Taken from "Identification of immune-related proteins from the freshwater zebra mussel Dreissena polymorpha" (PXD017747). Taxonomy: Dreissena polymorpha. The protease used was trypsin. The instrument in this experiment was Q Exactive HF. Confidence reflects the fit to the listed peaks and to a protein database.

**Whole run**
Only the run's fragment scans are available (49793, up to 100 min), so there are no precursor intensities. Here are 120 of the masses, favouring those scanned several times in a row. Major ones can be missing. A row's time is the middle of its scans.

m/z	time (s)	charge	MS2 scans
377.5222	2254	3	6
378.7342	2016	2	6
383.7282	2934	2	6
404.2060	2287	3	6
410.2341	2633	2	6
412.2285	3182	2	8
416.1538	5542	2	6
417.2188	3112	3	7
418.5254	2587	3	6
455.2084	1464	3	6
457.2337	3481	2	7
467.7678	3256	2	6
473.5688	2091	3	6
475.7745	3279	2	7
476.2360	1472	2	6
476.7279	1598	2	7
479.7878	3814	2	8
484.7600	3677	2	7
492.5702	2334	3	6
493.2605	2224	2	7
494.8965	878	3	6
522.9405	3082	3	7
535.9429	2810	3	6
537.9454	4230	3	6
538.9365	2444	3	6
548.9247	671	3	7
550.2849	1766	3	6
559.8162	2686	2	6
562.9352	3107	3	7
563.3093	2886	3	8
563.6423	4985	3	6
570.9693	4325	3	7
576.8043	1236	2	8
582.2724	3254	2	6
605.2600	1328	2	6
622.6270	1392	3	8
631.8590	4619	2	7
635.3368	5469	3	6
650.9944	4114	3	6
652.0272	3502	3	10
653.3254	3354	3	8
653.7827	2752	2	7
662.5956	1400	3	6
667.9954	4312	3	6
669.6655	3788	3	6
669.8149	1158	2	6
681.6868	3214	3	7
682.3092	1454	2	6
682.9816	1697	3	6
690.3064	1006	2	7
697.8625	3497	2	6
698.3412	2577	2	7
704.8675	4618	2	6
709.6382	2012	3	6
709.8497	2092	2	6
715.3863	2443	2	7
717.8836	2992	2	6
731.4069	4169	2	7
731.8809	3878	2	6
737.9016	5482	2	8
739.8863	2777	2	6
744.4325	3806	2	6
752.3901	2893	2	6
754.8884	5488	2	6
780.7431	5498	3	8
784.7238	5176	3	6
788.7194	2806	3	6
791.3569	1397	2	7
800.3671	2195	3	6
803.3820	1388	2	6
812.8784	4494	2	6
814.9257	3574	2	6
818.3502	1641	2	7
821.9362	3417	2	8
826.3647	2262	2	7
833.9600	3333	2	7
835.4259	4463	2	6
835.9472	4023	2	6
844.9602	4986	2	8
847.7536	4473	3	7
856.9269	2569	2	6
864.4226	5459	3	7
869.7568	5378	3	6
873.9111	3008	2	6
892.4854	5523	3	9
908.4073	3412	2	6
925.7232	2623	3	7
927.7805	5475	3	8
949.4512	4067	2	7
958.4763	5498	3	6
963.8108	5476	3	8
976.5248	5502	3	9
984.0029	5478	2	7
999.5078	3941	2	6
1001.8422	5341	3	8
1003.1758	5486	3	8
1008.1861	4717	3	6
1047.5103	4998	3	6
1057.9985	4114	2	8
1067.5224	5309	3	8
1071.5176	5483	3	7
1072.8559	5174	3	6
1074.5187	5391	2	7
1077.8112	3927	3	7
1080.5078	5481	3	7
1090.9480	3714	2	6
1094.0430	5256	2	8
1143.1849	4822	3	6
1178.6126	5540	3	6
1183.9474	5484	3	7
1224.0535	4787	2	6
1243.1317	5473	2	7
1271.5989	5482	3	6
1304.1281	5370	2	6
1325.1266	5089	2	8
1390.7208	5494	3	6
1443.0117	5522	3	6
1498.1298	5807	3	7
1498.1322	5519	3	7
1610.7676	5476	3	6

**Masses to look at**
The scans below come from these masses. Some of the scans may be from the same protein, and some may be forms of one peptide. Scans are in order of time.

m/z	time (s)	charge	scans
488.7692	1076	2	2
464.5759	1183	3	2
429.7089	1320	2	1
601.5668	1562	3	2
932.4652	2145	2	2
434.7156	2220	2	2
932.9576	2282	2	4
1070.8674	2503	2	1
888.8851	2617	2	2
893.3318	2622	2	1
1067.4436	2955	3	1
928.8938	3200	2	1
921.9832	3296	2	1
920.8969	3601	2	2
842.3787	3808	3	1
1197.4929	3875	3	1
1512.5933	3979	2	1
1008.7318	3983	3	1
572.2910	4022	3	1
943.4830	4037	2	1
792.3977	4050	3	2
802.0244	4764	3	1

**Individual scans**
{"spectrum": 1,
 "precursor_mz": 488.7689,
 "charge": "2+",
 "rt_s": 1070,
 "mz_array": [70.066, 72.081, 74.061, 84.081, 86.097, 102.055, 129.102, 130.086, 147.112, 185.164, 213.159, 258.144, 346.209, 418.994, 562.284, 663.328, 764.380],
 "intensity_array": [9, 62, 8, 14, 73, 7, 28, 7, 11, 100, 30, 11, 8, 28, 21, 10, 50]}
Annotation: y1 147.11 | y3 346.21 | y5 562.28 | y6 663.33 | y7 764.38 | b2 213.16 | y1-18 129.10 | y1-17 130.09 | y2-17 258.14 | a2 185.16 | V immonium 72.08 | T immonium 74.06 | K-17 immonium 84.08 | L/I immonium 86.10 | E immonium 102.06
Best hit: VLTTSEAQK - confident
From: Uncharacterized protein (DPMN_176532, A0A9D4E9N2)

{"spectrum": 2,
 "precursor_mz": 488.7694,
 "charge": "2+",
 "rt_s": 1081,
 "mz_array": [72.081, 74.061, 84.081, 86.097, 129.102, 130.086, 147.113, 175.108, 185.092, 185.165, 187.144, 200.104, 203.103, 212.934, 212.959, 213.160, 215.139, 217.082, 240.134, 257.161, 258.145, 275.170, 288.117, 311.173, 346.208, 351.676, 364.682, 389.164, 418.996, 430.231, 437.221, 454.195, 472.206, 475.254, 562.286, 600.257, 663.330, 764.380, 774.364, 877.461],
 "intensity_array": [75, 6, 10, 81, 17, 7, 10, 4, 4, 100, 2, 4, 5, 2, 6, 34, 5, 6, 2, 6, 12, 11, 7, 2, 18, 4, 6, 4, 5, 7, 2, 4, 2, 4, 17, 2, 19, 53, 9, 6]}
Same precursor as scan 1 and at about the same time. Recurring here: scan 1's b2, y1, y3, y5, y6 and y7.
Annotation: y1 147.11 | y2 275.17 | y3 346.21 | y4 475.25 | y5 562.29 | y6 663.33 | y7 764.38 | y8 877.46 | b2 213.16 | y1-18 129.10 | y1-17 130.09 | y2-18 257.16 | y2-17 258.15 | y8-18^2 430.23 | a2 185.17 | TT-28 internal 175.11 | TT-18 internal 185.09 | LT-28 internal 187.14 | AQ internal 200.10 | TT internal 203.10 | LT internal 215.14 | SE internal 217.08 | SEA internal 288.12 | TSEA internal 389.16 | V immonium 72.08 | T immonium 74.06 | K-17 immonium 84.08 | L/I immonium 86.10
Best hit: VLTTSEAQK - confident
From: Uncharacterized protein (DPMN_176532, A0A9D4E9N2)

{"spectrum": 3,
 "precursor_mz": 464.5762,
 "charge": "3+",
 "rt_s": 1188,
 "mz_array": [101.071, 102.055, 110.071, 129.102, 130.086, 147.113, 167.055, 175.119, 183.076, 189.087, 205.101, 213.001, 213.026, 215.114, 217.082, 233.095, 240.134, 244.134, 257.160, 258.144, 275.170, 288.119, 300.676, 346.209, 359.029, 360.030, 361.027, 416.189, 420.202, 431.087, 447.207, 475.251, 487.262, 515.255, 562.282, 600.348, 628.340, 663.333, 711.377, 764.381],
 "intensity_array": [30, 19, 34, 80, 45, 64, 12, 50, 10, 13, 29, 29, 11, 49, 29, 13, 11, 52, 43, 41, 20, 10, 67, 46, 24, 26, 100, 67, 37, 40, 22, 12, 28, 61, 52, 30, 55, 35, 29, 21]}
Relative to scan 2, this peptide measures about 415.18 Da heavier. Shared peaks include scan 2's y1, y2, y3, y4, y5, y6 and y7. Moved by the same mass: that scan's b2 to 628.34 (b6 here).
Annotation: y1 147.11 | y2 275.17 | y3 346.21 | y4 475.25 | y5 562.28 | y6 663.33 | y7 764.38 | b4 416.19 | b5 515.26 | b6 628.34 | y1-18 129.10 | y1-17 130.09 | y2-18 257.16 | y2-17 258.14 | b7-18 711.38 | a5 487.26 | a6 600.35 | SEA internal 288.12 | Q immonium 101.07 | E immonium 102.06
Best hit: SGDRVLTTSEAQK - confident
From: Uncharacterized protein (DPMN_176532, A0A9D4E9N2)

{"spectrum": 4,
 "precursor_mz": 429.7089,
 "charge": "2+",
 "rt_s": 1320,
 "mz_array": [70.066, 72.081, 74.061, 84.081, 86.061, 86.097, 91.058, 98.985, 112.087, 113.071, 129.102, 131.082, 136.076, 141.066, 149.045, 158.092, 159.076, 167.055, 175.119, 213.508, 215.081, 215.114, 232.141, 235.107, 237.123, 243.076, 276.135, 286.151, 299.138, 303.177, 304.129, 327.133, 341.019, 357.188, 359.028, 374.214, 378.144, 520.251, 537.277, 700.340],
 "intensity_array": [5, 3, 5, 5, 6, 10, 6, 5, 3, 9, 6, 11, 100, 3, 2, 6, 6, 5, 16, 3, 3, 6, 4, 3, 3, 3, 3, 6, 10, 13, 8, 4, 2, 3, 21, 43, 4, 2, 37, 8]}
Annotation: y1 175.12 | y2 232.14 | y3 303.18 | y4 374.21 | y5 537.28 | y6 700.34 | b2 159.08 | y1-17 158.09 | y2-17 215.11 | y3-17 286.15 | y4-17 357.19 | y5-17 520.25 | b2-18 141.07 | b3-18 304.13 | a2 131.08 | YA internal 235.11 | YY-28 internal 299.14 | YY internal 327.13 | T immonium 74.06 | R-17 immonium 112.09 | Y immonium 136.08
Best hit: GTYYAAGR - confident
From: Uncharacterized protein (DPMN_176532, A0A9D4E9N2)

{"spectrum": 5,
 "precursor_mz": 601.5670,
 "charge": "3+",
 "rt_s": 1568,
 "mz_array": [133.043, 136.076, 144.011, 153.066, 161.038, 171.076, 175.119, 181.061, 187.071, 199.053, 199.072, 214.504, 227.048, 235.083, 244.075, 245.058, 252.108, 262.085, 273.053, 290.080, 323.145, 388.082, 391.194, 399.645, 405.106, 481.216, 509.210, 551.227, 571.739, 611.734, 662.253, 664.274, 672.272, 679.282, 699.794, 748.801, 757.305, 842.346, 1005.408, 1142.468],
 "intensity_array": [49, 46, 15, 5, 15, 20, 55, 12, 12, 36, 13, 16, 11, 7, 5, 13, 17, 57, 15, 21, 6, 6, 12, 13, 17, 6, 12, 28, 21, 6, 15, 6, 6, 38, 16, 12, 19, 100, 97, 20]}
Annotation: y1 175.12 | y3 391.19 | y4 551.23 | y5 679.28 | y6 842.35 | y7 1005.41 | y8 1142.47 | y8^2 571.74 | y10^2 664.27 | y11^2 699.79 | y12^2 757.31 | b2 290.08 | b3 405.11 | b7^2 399.65 | y5-17 662.25 | y12-17^2 748.80 | a1 133.04 | a2 262.09 | DA internal 187.07 | NH internal 252.11 | ANH internal 323.15 | Y immonium 136.08
Best hit: C[Carbamidomethyl]EDAANHYYQC[Carbamidomethyl]TDR - confident
From: Uncharacterized protein (DPMN_176532, A0A9D4E9N2)

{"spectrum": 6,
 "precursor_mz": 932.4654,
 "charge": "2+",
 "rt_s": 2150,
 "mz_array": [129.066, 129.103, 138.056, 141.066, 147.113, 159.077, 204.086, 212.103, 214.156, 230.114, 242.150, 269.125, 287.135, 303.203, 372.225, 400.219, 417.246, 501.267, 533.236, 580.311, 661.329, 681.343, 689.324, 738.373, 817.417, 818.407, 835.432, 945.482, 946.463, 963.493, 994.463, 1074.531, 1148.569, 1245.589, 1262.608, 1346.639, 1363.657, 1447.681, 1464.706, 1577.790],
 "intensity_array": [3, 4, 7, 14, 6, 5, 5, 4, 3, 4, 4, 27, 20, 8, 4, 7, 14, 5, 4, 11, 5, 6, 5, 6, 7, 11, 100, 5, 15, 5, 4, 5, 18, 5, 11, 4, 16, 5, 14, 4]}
Annotation: y1 147.11 | y3 303.20 | y4 417.25 | y5 580.31 | y7 738.37 | y8 835.43 | y9 963.49 | y11 1148.57 | y12 1262.61 | y13 1363.66 | y14 1464.71 | y15 1577.79 | b2 159.08 | b3 287.14 | b4 400.22 | b5 501.27 | b14 1447.68 | y1-18 129.10 | y8-18 817.42 | y8-17 818.41 | y9-18 945.48 | y9-17 946.46 | y10-17 1074.53 | y12-17 1245.59 | y13-17 1346.64 | b2-18 141.07 | b3-18 269.13 | a4 372.23 | TQ-18 internal 212.10 | QL-28 internal 214.16 | TQ internal 230.11 | QL internal 242.15 | PGTYN internal 533.24
Best hit: GTQLTTNGQQPGTYNGVK - confident
From: Uncharacterized protein (DPMN_176532, A0A9D4E9N2)

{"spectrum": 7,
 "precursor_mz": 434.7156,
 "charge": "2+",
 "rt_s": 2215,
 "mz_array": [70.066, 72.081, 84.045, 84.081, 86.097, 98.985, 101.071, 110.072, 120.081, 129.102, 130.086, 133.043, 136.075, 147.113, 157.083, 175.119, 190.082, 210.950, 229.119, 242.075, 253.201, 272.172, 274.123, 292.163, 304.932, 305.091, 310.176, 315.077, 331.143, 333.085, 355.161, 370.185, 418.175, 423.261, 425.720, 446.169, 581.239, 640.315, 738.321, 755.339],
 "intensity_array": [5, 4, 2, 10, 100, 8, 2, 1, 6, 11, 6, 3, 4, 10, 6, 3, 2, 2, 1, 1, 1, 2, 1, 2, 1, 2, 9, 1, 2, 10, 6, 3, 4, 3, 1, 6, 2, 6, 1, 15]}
Annotation: y1 147.11 | y2 310.18 | y3 423.26 | y5 640.32 | y6 755.34 | b2 229.12 | b4 446.17 | y1-18 129.10 | y1-17 130.09 | y2-18 292.16 | y6-17 738.32 | a4 418.18 | C[Carbamidomethyl]L internal 274.12 | GC[Carbamidomethyl]L internal 331.14 | N[Deamidated]GC[Carbamidomethyl] internal 333.09 | K-17 immonium 84.08 | L/I immonium 86.10 | C(cam) immonium 133.04 | Y immonium 136.08
Best hit: LN[Deamidated]GC[Carbamidomethyl]LYK - confident
From: Uncharacterized protein (DPMN_176532, A0A9D4E9N2)

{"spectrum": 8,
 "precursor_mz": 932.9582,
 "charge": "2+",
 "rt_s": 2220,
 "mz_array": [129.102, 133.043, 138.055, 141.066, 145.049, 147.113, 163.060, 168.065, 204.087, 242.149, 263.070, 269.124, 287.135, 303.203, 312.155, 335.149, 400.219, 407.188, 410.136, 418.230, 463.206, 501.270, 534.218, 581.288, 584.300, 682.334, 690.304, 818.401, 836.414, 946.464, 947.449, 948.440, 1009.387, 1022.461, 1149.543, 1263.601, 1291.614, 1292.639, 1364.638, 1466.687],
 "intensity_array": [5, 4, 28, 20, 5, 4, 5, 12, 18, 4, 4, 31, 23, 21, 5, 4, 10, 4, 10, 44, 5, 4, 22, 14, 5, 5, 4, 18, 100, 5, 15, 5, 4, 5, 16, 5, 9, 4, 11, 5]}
Against scan 6, this peptide measures about 0.99 Da heavier. The peaks in common include that scan's b3, b4, b5, y1 and y3. Shifted by that mass: scan 6's y4 to 418.23, y5 to 581.29, y8 to 836.41, y11 to 1149.54, y12 to 1263.60.
Annotation: y1 147.11 | y3 303.20 | y4 418.23 | y5 581.29 | y6 682.33 | y8 836.41 | y11 1149.54 | y12 1263.60 | y13 1364.64 | b3 287.14 | b4 400.22 | b5 501.27 | y1-18 129.10 | y8-18 818.40 | y9-18 946.46 | y9-17 947.45 | b2-18 141.07 | b3-18 269.12 | b6-18 584.30 | QL internal 242.15 | PGTYN[Deamidated] internal 534.22
Best hit: GTQLTTNGQQPGTYN[Deamidated]GVK - confident
From: Uncharacterized protein (DPMN_176532, A0A9D4E9N2)

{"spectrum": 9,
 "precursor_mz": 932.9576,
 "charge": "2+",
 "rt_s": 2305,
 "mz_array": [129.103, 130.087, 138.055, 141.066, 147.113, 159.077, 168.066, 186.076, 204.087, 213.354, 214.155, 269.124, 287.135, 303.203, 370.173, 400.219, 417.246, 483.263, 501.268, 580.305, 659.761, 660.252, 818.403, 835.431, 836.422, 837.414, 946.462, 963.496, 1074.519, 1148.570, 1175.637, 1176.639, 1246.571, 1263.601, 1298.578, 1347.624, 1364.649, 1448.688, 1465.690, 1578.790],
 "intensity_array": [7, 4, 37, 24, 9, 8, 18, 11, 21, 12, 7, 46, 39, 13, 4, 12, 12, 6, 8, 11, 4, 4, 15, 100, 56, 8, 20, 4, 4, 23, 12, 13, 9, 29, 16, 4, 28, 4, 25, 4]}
The same precursor as scan 8. A modification may sit on another residue here, which would move the fragments between the two sites. The peaks in common include scan 8's b3, b4, b5, y1, y3, y12 and y13.
Annotation: y1 147.11 | y3 303.20 | y4 417.25 | y5 580.31 | y8 835.43 | y9 963.50 | y11 1148.57 | y12 1263.60 | y13 1364.65 | y14 1465.69 | y15 1578.79 | b2 159.08 | b3 287.14 | b4 400.22 | b5 501.27 | y1-18 129.10 | y1-17 130.09 | y8-17 818.40 | y9-17 946.46 | y10-17 1074.52 | y12-17 1246.57 | y13-17 1347.62 | b2-18 141.07 | b3-18 269.12 | b5-18 483.26
Best hit: GTQLTTN[Deamidated]GQQPGTYNGVK - confident
From: Uncharacterized protein (DPMN_176532, A0A9D4E9N2)

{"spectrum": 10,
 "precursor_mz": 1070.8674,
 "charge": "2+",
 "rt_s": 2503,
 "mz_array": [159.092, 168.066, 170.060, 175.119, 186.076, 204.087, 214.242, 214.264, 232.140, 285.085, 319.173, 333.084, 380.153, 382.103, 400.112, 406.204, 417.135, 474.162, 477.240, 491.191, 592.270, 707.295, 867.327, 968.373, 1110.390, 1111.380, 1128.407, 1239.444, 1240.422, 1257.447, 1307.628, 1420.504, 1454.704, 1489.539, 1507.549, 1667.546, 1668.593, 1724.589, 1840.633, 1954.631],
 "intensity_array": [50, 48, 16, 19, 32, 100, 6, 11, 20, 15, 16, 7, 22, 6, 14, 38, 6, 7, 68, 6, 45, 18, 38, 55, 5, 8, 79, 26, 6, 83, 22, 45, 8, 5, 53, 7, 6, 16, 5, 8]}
Annotation: y1 175.12 | y2 232.14 | y3 319.17 | y4 406.20 | y5 477.24 | y6 592.27 | y7 707.30 | y8 867.33 | y9 968.37 | y10 1128.41 | y11 1257.45 | y12 1420.50 | y13 1507.55 | y15 1724.59 | y17 1954.63 | b3 417.14 | b4 474.16 | y10-18 1110.39 | y10-17 1111.38 | y11-18 1239.44 | y11-17 1240.42 | y13-18 1489.54 | DGC[Carbamidomethyl] internal 333.08 | W immonium 159.09
Best hit: WDDGC[Carbamidomethyl]SYEC[Carbamidomethyl]TC[Carbamidomethyl]DDASSGR - confident
From: Uncharacterized protein (DPMN_176532, A0A9D4E9N2)

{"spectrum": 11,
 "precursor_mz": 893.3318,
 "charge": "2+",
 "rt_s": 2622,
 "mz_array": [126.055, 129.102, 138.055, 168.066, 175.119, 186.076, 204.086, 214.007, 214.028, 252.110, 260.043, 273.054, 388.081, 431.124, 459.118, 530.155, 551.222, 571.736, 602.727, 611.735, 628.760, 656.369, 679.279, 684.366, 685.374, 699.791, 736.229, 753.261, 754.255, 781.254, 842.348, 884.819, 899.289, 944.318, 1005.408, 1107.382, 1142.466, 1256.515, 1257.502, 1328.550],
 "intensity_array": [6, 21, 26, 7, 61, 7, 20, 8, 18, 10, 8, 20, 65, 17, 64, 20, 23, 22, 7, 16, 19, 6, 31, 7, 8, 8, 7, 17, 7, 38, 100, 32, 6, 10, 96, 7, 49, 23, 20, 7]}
Compared with scan 5, this peptide measures about 17.03 Da lighter. The peaks in common include that scan's y1, y4, y5, y6, y7, y8, y8^2 and y11^2. Moved by the same mass: scan 5's b2 to 273.05, b3 to 388.08.
Annotation: y1 175.12 | y4 551.22 | y5 679.28 | y6 842.35 | y7 1005.41 | y8 1142.47 | y8^2 571.74 | y9 1256.52 | y9^2 628.76 | y11^2 699.79 | b2 273.05 | b3 388.08 | b4 459.12 | b5 530.16 | b7 781.25 | b8 944.32 | b9 1107.38 | a4 431.12 | a7 753.26 | prec-17^2 884.82 | NH internal 252.11
Best hit: C[Pyro-carbamidomethyl]EDAANHYYQC[Carbamidomethyl]TDR - leaning
From: Uncharacterized protein (DPMN_176532, A0A9D4E9N2), if the peptide is right

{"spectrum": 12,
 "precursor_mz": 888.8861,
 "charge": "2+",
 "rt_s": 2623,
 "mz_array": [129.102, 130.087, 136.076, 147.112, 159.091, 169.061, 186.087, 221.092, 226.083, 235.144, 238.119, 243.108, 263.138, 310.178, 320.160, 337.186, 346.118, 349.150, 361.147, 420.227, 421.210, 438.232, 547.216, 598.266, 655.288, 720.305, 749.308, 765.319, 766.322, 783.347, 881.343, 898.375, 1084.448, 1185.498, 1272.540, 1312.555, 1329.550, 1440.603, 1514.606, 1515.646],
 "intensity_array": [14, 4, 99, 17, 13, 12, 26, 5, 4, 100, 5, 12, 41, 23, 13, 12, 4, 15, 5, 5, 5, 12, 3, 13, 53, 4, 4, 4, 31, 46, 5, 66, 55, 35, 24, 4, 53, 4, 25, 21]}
Annotation: y1 147.11 | y2 310.18 | y3 438.23 | y4 598.27 | y5 655.29 | y6 783.35 | y7 898.38 | y8 1084.45 | y9 1185.50 | y10 1272.54 | y11 1329.55 | y13 1514.61 | b2 263.14 | b3 320.16 | y1-18 129.10 | y1-17 130.09 | y3-17 421.21 | y6-17 766.32 | y7-17 881.34 | y12-17 1440.60 | y12-18^2 720.31 | y13-17^2 749.31 | a2 235.14 | GQ internal 186.09 | YG internal 221.09 | GQG internal 243.11 | QGC[Carbamidomethyl] internal 346.12 | YGQ internal 349.15 | Y immonium 136.08 | W immonium 159.09
Best hit: VYGQGSTWDQGC[Carbamidomethyl]QYK - confident
From: Uncharacterized protein (DPMN_176532, A0A9D4E9N2)

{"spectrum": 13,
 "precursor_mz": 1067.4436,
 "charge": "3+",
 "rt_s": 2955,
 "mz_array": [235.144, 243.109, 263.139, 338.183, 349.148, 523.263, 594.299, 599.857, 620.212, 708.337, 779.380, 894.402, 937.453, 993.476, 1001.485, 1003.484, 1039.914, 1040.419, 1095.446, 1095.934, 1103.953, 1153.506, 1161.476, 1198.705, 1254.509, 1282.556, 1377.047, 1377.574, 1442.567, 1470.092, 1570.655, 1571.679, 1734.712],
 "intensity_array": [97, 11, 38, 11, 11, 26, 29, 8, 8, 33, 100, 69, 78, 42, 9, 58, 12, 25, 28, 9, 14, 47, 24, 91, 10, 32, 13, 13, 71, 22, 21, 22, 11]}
Annotation: y2 338.18 | y4 523.26 | y5 594.30 | y6 708.34 | y7 779.38 | y8 894.40 | y9 993.48 | y10 1153.51 | y11 1282.56 | y12 1442.57 | y13 1570.66 | y17^2 1039.91 | y18^2 1103.95 | y19^2 1161.48 | y20^2 1254.51 | y23^2 1377.05 | b2 263.14 | b18-18^2 1095.45 | b18-17^2 1095.93 | a2 235.14 | GQG internal 243.11 | YGQ internal 349.15 | y17^2 iso1 1040.42
Best hit: VYGQGSTWDQGC[Carbamidomethyl]QYKC[Carbamidomethyl]EC[Carbamidomethyl]VDANAGQYR - confident
From: Uncharacterized protein (DPMN_176532, A0A9D4E9N2)

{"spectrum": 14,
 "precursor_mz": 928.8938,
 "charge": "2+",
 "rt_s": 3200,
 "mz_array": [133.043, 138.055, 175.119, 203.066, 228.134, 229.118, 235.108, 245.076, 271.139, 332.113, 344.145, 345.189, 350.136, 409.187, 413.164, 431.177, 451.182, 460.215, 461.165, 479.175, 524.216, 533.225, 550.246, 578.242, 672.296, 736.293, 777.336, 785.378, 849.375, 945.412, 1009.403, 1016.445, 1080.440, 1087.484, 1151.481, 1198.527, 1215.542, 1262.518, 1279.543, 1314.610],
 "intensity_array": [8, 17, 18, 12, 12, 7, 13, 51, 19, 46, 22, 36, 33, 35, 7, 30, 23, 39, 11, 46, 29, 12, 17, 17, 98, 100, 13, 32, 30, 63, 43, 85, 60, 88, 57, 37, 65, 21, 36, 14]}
Annotation: y1 175.12 | y3 409.19 | y4 524.22 | y6 736.29 | y7 849.38 | y8 1009.40 | y9 1080.44 | y10 1151.48 | y11 1279.54 | b2 235.11 | b3 350.14 | b4 479.18 | b5 578.24 | b7 777.34 | y3-64 345.19 | y4-64 460.22 | y6-64 672.30 | y7-64 785.38 | y8-64 945.41 | y9-64 1016.45 | y10-64 1087.48 | y11-64 1215.54 | y11-17 1262.52 | y12-64 1314.61 | b4-18 461.17 | a4 451.18 | QAA internal 271.14 | DEV internal 344.15 | SDEV internal 431.18 | C(cam) immonium 133.04
Best hit: FSDEVQAAC[Carbamidomethyl]LPDDSM[Oxidation]R - confident
From: Peptidase S1 domain-containing protein (DPMN_026703, A0A9D4RDS5)

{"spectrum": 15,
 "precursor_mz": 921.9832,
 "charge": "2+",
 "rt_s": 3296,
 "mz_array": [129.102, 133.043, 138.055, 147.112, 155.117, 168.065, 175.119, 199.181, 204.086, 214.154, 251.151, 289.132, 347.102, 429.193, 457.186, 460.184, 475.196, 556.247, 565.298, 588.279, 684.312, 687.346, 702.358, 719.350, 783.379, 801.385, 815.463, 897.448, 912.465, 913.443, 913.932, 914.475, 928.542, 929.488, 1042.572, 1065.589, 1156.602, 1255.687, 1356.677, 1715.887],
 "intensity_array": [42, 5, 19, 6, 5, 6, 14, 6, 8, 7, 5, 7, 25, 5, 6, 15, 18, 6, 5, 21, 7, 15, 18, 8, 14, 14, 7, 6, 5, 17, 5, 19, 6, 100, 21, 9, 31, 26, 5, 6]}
Annotation: y1 147.11 | y6 719.35 | y8 929.49 | y9 1042.57 | y10 1156.60 | y11 1255.69 | b2 289.13 | b4 475.20 | b5 588.28 | b6 687.35 | b7 801.39 | b8 914.48 | y1-18 129.10 | y8-17 912.47 | b4-18 457.19 | b7-18 783.38 | b8-17 897.45 | C[Carbamidomethyl]AD internal 347.10 | C[Carbamidomethyl]ADI internal 460.18 | PLGC[Carbamidomethyl]QQ internal 684.31 | C(cam) immonium 133.04
Best hit: KC[Carbamidomethyl]ADIVNLPLGC[Carbamidomethyl]QQVK - confident
From: Uncharacterized protein (DPMN_176532, A0A9D4E9N2)

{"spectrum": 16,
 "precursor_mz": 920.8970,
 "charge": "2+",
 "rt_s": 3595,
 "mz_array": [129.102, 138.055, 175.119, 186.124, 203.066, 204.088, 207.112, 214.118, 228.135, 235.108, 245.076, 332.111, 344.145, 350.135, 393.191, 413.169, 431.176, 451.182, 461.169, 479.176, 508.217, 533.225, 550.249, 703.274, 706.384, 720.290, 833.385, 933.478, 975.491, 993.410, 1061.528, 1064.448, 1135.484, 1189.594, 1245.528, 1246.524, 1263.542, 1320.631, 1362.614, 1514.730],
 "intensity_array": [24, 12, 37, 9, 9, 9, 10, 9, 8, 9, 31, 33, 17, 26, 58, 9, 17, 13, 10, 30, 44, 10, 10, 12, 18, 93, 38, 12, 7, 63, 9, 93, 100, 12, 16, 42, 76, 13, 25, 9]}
Relative to scan 14, this peptide measures about 15.99 Da lighter. The peaks in common include scan 14's b2, b3, b4 and y1. Shifted by that mass: that scan's y3 to 393.19, y4 to 508.22, y6 to 720.29, y7 to 833.39, y8 to 993.41.
Annotation: y1 175.12 | y3 393.19 | y4 508.22 | y6 720.29 | y7 833.39 | y8 993.41 | y9 1064.45 | y10 1135.48 | y11 1263.54 | y12 1362.61 | b2 235.11 | b3 350.14 | b4 479.18 | y6-17 703.27 | y11-18 1245.53 | y11-17 1246.52 | b4-18 461.17 | a2 207.11 | a4 451.18 | SD internal 203.07 | VQ internal 228.14 | DE internal 245.08 | SDE internal 332.11 | DEV internal 344.15 | SDEV internal 431.18
Best hit: FSDEVQAAC[Carbamidomethyl]LPDDSMR - confident
From: Peptidase S1 domain-containing protein (DPMN_026703, A0A9D4RDS5)

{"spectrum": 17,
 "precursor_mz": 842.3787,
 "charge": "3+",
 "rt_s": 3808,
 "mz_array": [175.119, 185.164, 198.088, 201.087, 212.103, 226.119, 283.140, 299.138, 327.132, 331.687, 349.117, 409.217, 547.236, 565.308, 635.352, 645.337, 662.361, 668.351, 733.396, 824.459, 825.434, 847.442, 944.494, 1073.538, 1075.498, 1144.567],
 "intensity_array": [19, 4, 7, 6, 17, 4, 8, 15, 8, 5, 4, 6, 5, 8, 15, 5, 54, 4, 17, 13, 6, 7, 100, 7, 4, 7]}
Annotation: y1 175.12 | y3 409.22 | y5 565.31 | y6 662.36 | y6^2 331.69 | y7 733.40 | y8 847.44 | y9 944.49 | y10 1073.54 | y11 1144.57 | b2 327.13 | y6-17 645.34 | a2 299.14 | AE internal 201.09 | PN internal 212.10 | APG internal 226.12 | PNA internal 283.14
Best hit: YYVM[Oxidation]GATSFGAGC[Carbamidomethyl]AEPNAPGVYAR - fairly confident
From: Peptidase S1 domain-containing protein (DPMN_026703, A0A9D4RDS5)

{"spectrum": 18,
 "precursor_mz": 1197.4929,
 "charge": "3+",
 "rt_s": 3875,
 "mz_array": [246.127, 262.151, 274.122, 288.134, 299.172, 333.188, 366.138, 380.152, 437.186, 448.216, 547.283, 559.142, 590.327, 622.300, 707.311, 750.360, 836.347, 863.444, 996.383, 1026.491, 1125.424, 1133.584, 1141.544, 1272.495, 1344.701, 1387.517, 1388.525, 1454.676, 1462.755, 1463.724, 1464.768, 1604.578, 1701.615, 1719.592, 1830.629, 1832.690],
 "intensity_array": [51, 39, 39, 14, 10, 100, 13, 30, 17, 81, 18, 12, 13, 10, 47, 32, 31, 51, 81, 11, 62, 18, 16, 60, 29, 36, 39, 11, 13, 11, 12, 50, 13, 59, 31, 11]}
Annotation: y2 262.15 | y3 333.19 | y4 448.22 | y5 547.28 | y6 707.31 | y7 836.35 | y8 996.38 | y9 1125.42 | y10 1272.50 | y11 1387.52 | y13 1604.58 | y14 1719.59 | b2 274.12 | b3 437.19 | b5 622.30 | b6 750.36 | b7 863.44 | b8 1026.49 | b9 1141.54 | b12 1454.68 | y14-18 1701.62 | y15-17 1830.63 | a2 246.13 | TW internal 288.13 | GQI internal 299.17 | y11 iso1 1388.53
Best hit: C[Carbamidomethyl]LYKGQIYDQGQTWQDGC[Carbamidomethyl]DFEC[Carbamidomethyl]EC[Carbamidomethyl]VDASR selected as M+2 - confident
From: Uncharacterized protein (DPMN_176532, A0A9D4E9N2)

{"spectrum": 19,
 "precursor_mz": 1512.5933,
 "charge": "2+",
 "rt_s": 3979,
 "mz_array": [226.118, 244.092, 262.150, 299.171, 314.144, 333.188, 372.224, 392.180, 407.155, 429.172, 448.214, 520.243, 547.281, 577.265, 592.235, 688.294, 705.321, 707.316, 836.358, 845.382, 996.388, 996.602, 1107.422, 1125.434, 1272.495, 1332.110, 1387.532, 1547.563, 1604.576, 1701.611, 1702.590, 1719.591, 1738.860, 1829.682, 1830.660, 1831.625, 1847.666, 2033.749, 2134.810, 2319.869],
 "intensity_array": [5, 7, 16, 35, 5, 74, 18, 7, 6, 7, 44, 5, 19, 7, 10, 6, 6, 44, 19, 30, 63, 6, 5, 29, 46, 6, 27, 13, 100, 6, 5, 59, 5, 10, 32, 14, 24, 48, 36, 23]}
Annotation: y2 262.15 | y3 333.19 | y4 448.21 | y5 547.28 | y6 707.32 | y7 836.36 | y8 996.39 | y9 1125.43 | y10 1272.50 | y11 1387.53 | y12 1547.56 | y13 1604.58 | y14 1719.59 | y15 1847.67 | y16 2033.75 | y17 2134.81 | y19 2319.87 | b3 299.17 | b5 577.27 | b6 705.32 | y9-18 1107.42 | y14-18 1701.61 | y14-17 1702.59 | y15-18 1829.68 | y15-17 1830.66 | b6-17 688.29 | DQ internal 244.09 | QGQ internal 314.14 | IYD internal 392.18 | YDQ internal 407.16 | DQGQ internal 429.17 | QIYD internal 520.24
Best hit: GQIYDQGQTWQDGC[Carbamidomethyl]DFEC[Carbamidomethyl]EC[Carbamidomethyl]VDASR - confident
From: Uncharacterized protein (DPMN_176532, A0A9D4E9N2)

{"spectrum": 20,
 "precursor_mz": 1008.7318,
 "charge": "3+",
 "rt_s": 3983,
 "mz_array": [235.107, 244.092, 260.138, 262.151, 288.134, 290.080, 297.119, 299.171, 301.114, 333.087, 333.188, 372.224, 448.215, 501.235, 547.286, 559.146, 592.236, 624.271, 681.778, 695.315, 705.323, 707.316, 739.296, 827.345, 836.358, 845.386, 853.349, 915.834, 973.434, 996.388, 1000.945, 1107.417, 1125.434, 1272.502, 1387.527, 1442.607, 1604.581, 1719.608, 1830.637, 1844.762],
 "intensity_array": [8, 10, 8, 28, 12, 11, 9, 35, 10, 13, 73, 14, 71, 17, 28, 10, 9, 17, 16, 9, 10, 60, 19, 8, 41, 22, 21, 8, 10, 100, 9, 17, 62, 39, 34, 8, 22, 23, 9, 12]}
The same neutral mass as scan 19, in a different charge state and at about the same time. The peaks in common include scan 19's y6, y7, y8, y9, y10, y11, y13 and y14.
Annotation: y2 262.15 | y3 333.19 | y4 448.22 | y5 547.29 | y6 707.32 | y7 836.36 | y8 996.39 | y9 1125.43 | y10 1272.50 | y11 1387.53 | y13 1604.58 | y14 1719.61 | b3 299.17 | b6 705.32 | y9-18 1107.42 | y15-17 1830.64 | b9-18 973.43 | DQ internal 244.09 | TW-28 internal 260.14 | TW internal 288.13 | EC[Carbamidomethyl] internal 290.08 | DQG internal 301.11 | DGC[Carbamidomethyl] internal 333.09
Best hit: GQIYDQGQTWQDGC[Carbamidomethyl]DFEC[Carbamidomethyl]EC[Carbamidomethyl]VDASR - confident
From: Uncharacterized protein (DPMN_176532, A0A9D4E9N2)

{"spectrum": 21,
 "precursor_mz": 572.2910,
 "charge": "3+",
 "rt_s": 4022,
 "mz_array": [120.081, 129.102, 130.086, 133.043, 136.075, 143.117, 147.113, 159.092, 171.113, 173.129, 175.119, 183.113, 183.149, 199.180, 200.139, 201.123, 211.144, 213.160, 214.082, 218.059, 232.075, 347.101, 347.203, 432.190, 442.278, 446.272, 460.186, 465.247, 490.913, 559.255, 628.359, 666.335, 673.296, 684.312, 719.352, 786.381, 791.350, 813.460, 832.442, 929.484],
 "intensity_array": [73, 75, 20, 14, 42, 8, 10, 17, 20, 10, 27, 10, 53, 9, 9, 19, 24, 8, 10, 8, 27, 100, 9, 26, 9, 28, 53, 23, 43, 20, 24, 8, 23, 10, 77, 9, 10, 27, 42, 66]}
Against scan 15, the neutral mass is about 128.10 Da lighter. The peaks in common include scan 15's y1, y6 and y8. Shifted by that mass: that scan's b4 to 347.10 (b3 here), b5 to 460.19 (b4 here), b6 to 559.26 (b5 here), b7 to 673.30 (b6 here), b8 to 786.38 (b7 here).
Annotation: y1 147.11 | y6 719.35 | y7 832.44 | y8 929.48 | y8^2 465.25 | b2 232.08 | b3 347.10 | b4 460.19 | b5 559.26 | b6 673.30 | b7 786.38 | y1-18 129.10 | y1-17 130.09 | a1 133.04 | a4 432.19 | LG-28 internal 143.12 | LG internal 171.11 | LP-28 internal 183.15 | LP internal 211.14 | IV internal 213.16 | GC[Carbamidomethyl] internal 218.06 | PLGC[Carbamidomethyl]QQ internal 684.31
Best hit: C[Carbamidomethyl]ADIVNLPLGC[Carbamidomethyl]QQVK - confident
From: Uncharacterized protein (DPMN_176532, A0A9D4E9N2)

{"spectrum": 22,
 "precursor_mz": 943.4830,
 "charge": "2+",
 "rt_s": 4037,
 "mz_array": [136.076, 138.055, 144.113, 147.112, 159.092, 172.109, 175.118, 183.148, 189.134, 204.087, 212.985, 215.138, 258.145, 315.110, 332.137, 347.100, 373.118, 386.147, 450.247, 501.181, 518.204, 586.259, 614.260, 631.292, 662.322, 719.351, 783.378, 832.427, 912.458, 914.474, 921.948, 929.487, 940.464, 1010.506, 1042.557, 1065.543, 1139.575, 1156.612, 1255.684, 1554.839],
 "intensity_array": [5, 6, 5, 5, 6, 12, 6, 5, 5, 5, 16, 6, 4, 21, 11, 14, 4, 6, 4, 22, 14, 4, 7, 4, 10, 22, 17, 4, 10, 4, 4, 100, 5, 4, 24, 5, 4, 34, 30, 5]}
Against scan 15, this peptide measures about 43.00 Da heavier. Recurring here: scan 15's y1, y6, y8, y9, y10 and y11. Shifted by that mass: scan 15's b2 to 332.14, b4 to 518.20, b5 to 631.29.
Annotation: y1 147.11 | y5 662.32 | y6 719.35 | y7 832.43 | y8 929.49 | y9 1042.56 | y10 1156.61 | y11 1255.68 | y14 1554.84 | b2 332.14 | b4 518.20 | b5 631.29 | y8-17 912.46 | y10-17 1139.58 | b2-17 315.11 | b3-17 386.15 | b4-17 501.18 | b5-17 614.26 | b8-17 940.46 | a1 144.11 | C[Carbamidomethyl]AD internal 347.10
Best hit: K[Carbamyl]C[Carbamidomethyl]ADIVNLPLGC[Carbamidomethyl]QQVK - tentative / [Carbamyl]-KC[Carbamidomethyl]ADIVNLPLGC[Carbamidomethyl]QQVK - doubtful
From: Uncharacterized protein (DPMN_176532, A0A9D4E9N2)

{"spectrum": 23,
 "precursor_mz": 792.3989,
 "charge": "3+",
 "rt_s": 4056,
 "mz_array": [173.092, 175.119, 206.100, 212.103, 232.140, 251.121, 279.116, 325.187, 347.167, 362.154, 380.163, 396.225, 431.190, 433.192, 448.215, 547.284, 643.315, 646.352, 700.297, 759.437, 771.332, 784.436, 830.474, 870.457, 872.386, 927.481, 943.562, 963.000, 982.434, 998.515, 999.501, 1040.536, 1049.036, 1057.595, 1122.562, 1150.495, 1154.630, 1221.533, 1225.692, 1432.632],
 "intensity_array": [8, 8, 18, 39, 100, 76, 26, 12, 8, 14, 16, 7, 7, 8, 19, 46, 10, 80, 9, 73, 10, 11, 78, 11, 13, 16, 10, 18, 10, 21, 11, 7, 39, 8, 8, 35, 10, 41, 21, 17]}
Annotation: y1 175.12 | y2 232.14 | y3 347.17 | y4 448.22 | y5 547.28 | y6 646.35 | y7 759.44 | y8 830.47 | y9 943.56 | y10 1057.60 | y12 1225.69 | y15^2 784.44 | y17^2 870.46 | y18^2 927.48 | y19^2 963.00 | y20^2 998.52 | y21^2 1049.04 | y22^2 1122.56 | b2 279.12 | b3 380.16 | b11 1150.50 | b12 1221.53 | b14 1432.63 | y4-17 431.19 | b3-18 362.15 | b4-18 433.19 | a2 251.12 | TA internal 173.09 | PN internal 212.10 | PNI internal 325.19 | APNI internal 396.23
Best hit: MFTAANGDRADAPNIAIVVTDGR - confident
From: Uncharacterized protein (DPMN_176532, A0A9D4E9N2)

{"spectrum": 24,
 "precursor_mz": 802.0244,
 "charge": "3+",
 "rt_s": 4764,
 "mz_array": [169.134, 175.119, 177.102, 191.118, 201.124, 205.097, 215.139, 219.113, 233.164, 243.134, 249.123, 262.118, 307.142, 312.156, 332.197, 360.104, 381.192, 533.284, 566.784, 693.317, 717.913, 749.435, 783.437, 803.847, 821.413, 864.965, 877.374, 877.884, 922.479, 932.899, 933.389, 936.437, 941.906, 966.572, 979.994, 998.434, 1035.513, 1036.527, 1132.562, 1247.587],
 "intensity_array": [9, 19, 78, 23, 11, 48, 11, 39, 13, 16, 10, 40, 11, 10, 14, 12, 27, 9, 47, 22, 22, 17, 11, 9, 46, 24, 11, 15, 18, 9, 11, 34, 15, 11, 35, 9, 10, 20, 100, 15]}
Annotation: y1 175.12 | y4 533.28 | y5 693.32 | y6 821.41 | y7 936.44 | y8 1035.51 | y9 1132.56 | y9^2 566.78 | y10 1247.59 | y13^2 803.85 | y14^2 877.37 | y15^2 941.91 | y16^2 998.43 | b2 205.10 | b3 262.12 | y15-18^2 932.90 | y15-17^2 933.39 | a2 177.10 | IE-28 internal 215.14 | IE internal 243.13 | DPV internal 312.16 | DDE internal 360.10
Best hit: GFGFIEFDDEDPVDKC[Carbamidomethyl]NLMR - confident
From: RRM domain-containing protein (DPMN_128758, A0A9D4H026)

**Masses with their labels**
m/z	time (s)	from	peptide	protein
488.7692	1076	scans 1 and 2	VLTTSEAQK	Uncharacterized protein (A0A9D4E9N2)
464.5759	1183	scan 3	SGDRVLTTSEAQK	Uncharacterized protein (A0A9D4E9N2)
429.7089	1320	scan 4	GTYYAAGR	Uncharacterized protein (A0A9D4E9N2)
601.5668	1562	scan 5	C[Carbamidomethyl]EDAANHYYQC[Carbamidomethyl]TDR	Uncharacterized protein (A0A9D4E9N2)
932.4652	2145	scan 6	GTQLTTNGQQPGTYNGVK	Uncharacterized protein (A0A9D4E9N2)
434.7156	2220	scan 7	LN[Deamidated]GC[Carbamidomethyl]LYK	Uncharacterized protein (A0A9D4E9N2)
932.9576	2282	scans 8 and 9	GTQLTTNGQQPGTYN[Deamidated]GVK	Uncharacterized protein (A0A9D4E9N2)
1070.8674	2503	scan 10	WDDGC[Carbamidomethyl]SYEC[Carbamidomethyl]TC[Carbamidomethyl]DDASSGR	Uncharacterized protein (A0A9D4E9N2)
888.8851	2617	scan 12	VYGQGSTWDQGC[Carbamidomethyl]QYK	Uncharacterized protein (A0A9D4E9N2)
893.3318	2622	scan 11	C[Pyro-carbamidomethyl]EDAANHYYQC[Carbamidomethyl]TDR (uncertain)	Uncharacterized protein (A0A9D4E9N2), if the peptide is right
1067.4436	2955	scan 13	VYGQGSTWDQGC[Carbamidomethyl]QYKC[Carbamidomethyl]EC[Carbamidomethyl]VDANAGQYR	Uncharacterized protein (A0A9D4E9N2)
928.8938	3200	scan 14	FSDEVQAAC[Carbamidomethyl]LPDDSM[Oxidation]R	Peptidase S1 domain-containing protein (A0A9D4RDS5)
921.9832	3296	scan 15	KC[Carbamidomethyl]ADIVNLPLGC[Carbamidomethyl]QQVK	Uncharacterized protein (A0A9D4E9N2)
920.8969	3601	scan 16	FSDEVQAAC[Carbamidomethyl]LPDDSMR	Peptidase S1 domain-containing protein (A0A9D4RDS5)
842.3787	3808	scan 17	YYVM[Oxidation]GATSFGAGC[Carbamidomethyl]AEPNAPGVYAR	Peptidase S1 domain-containing protein (A0A9D4RDS5)
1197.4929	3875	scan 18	C[Carbamidomethyl]LYKGQIYDQGQTWQDGC[Carbamidomethyl]DFEC[Carbamidomethyl]EC[Carbamidomethyl]VDASR selected as M+2	Uncharacterized protein (A0A9D4E9N2)
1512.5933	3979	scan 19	GQIYDQGQTWQDGC[Carbamidomethyl]DFEC[Carbamidomethyl]EC[Carbamidomethyl]VDASR	Uncharacterized protein (A0A9D4E9N2)
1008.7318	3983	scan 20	GQIYDQGQTWQDGC[Carbamidomethyl]DFEC[Carbamidomethyl]EC[Carbamidomethyl]VDASR	Uncharacterized protein (A0A9D4E9N2)
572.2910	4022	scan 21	C[Carbamidomethyl]ADIVNLPLGC[Carbamidomethyl]QQVK	Uncharacterized protein (A0A9D4E9N2)
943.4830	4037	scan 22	K[Carbamyl]C[Carbamidomethyl]ADIVNLPLGC[Carbamidomethyl]QQVK (site uncertain)	Uncharacterized protein (A0A9D4E9N2)
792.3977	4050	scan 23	MFTAANGDRADAPNIAIVVTDGR	Uncharacterized protein (A0A9D4E9N2)
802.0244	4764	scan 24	GFGFIEFDDEDPVDKC[Carbamidomethyl]NLMR	RRM domain-containing protein (A0A9D4H026)

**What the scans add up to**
- Scans 1, 2, 3, 4, 5, 6, 7, 8, 9, 10, 12, 13, 15, 18, 19, 20, 21, 22 and 23: 14 peptides of Uncharacterized protein (DPMN_176532, A0A9D4E9N2). These scans cover residues 794-829, 1014-1031, 1066-1083, 1262-1277, 1335-1349, 1467-1493, 1572-1585 and 1652-1680 of its 1687 residues. Scan 11 may belong here too.
- Scans 14, 16 and 17: 2 peptides of Peptidase S1 domain-containing protein (DPMN_026703, A0A9D4RDS5). These scans cover residues 100-115 and 191-214 of its 230 residues.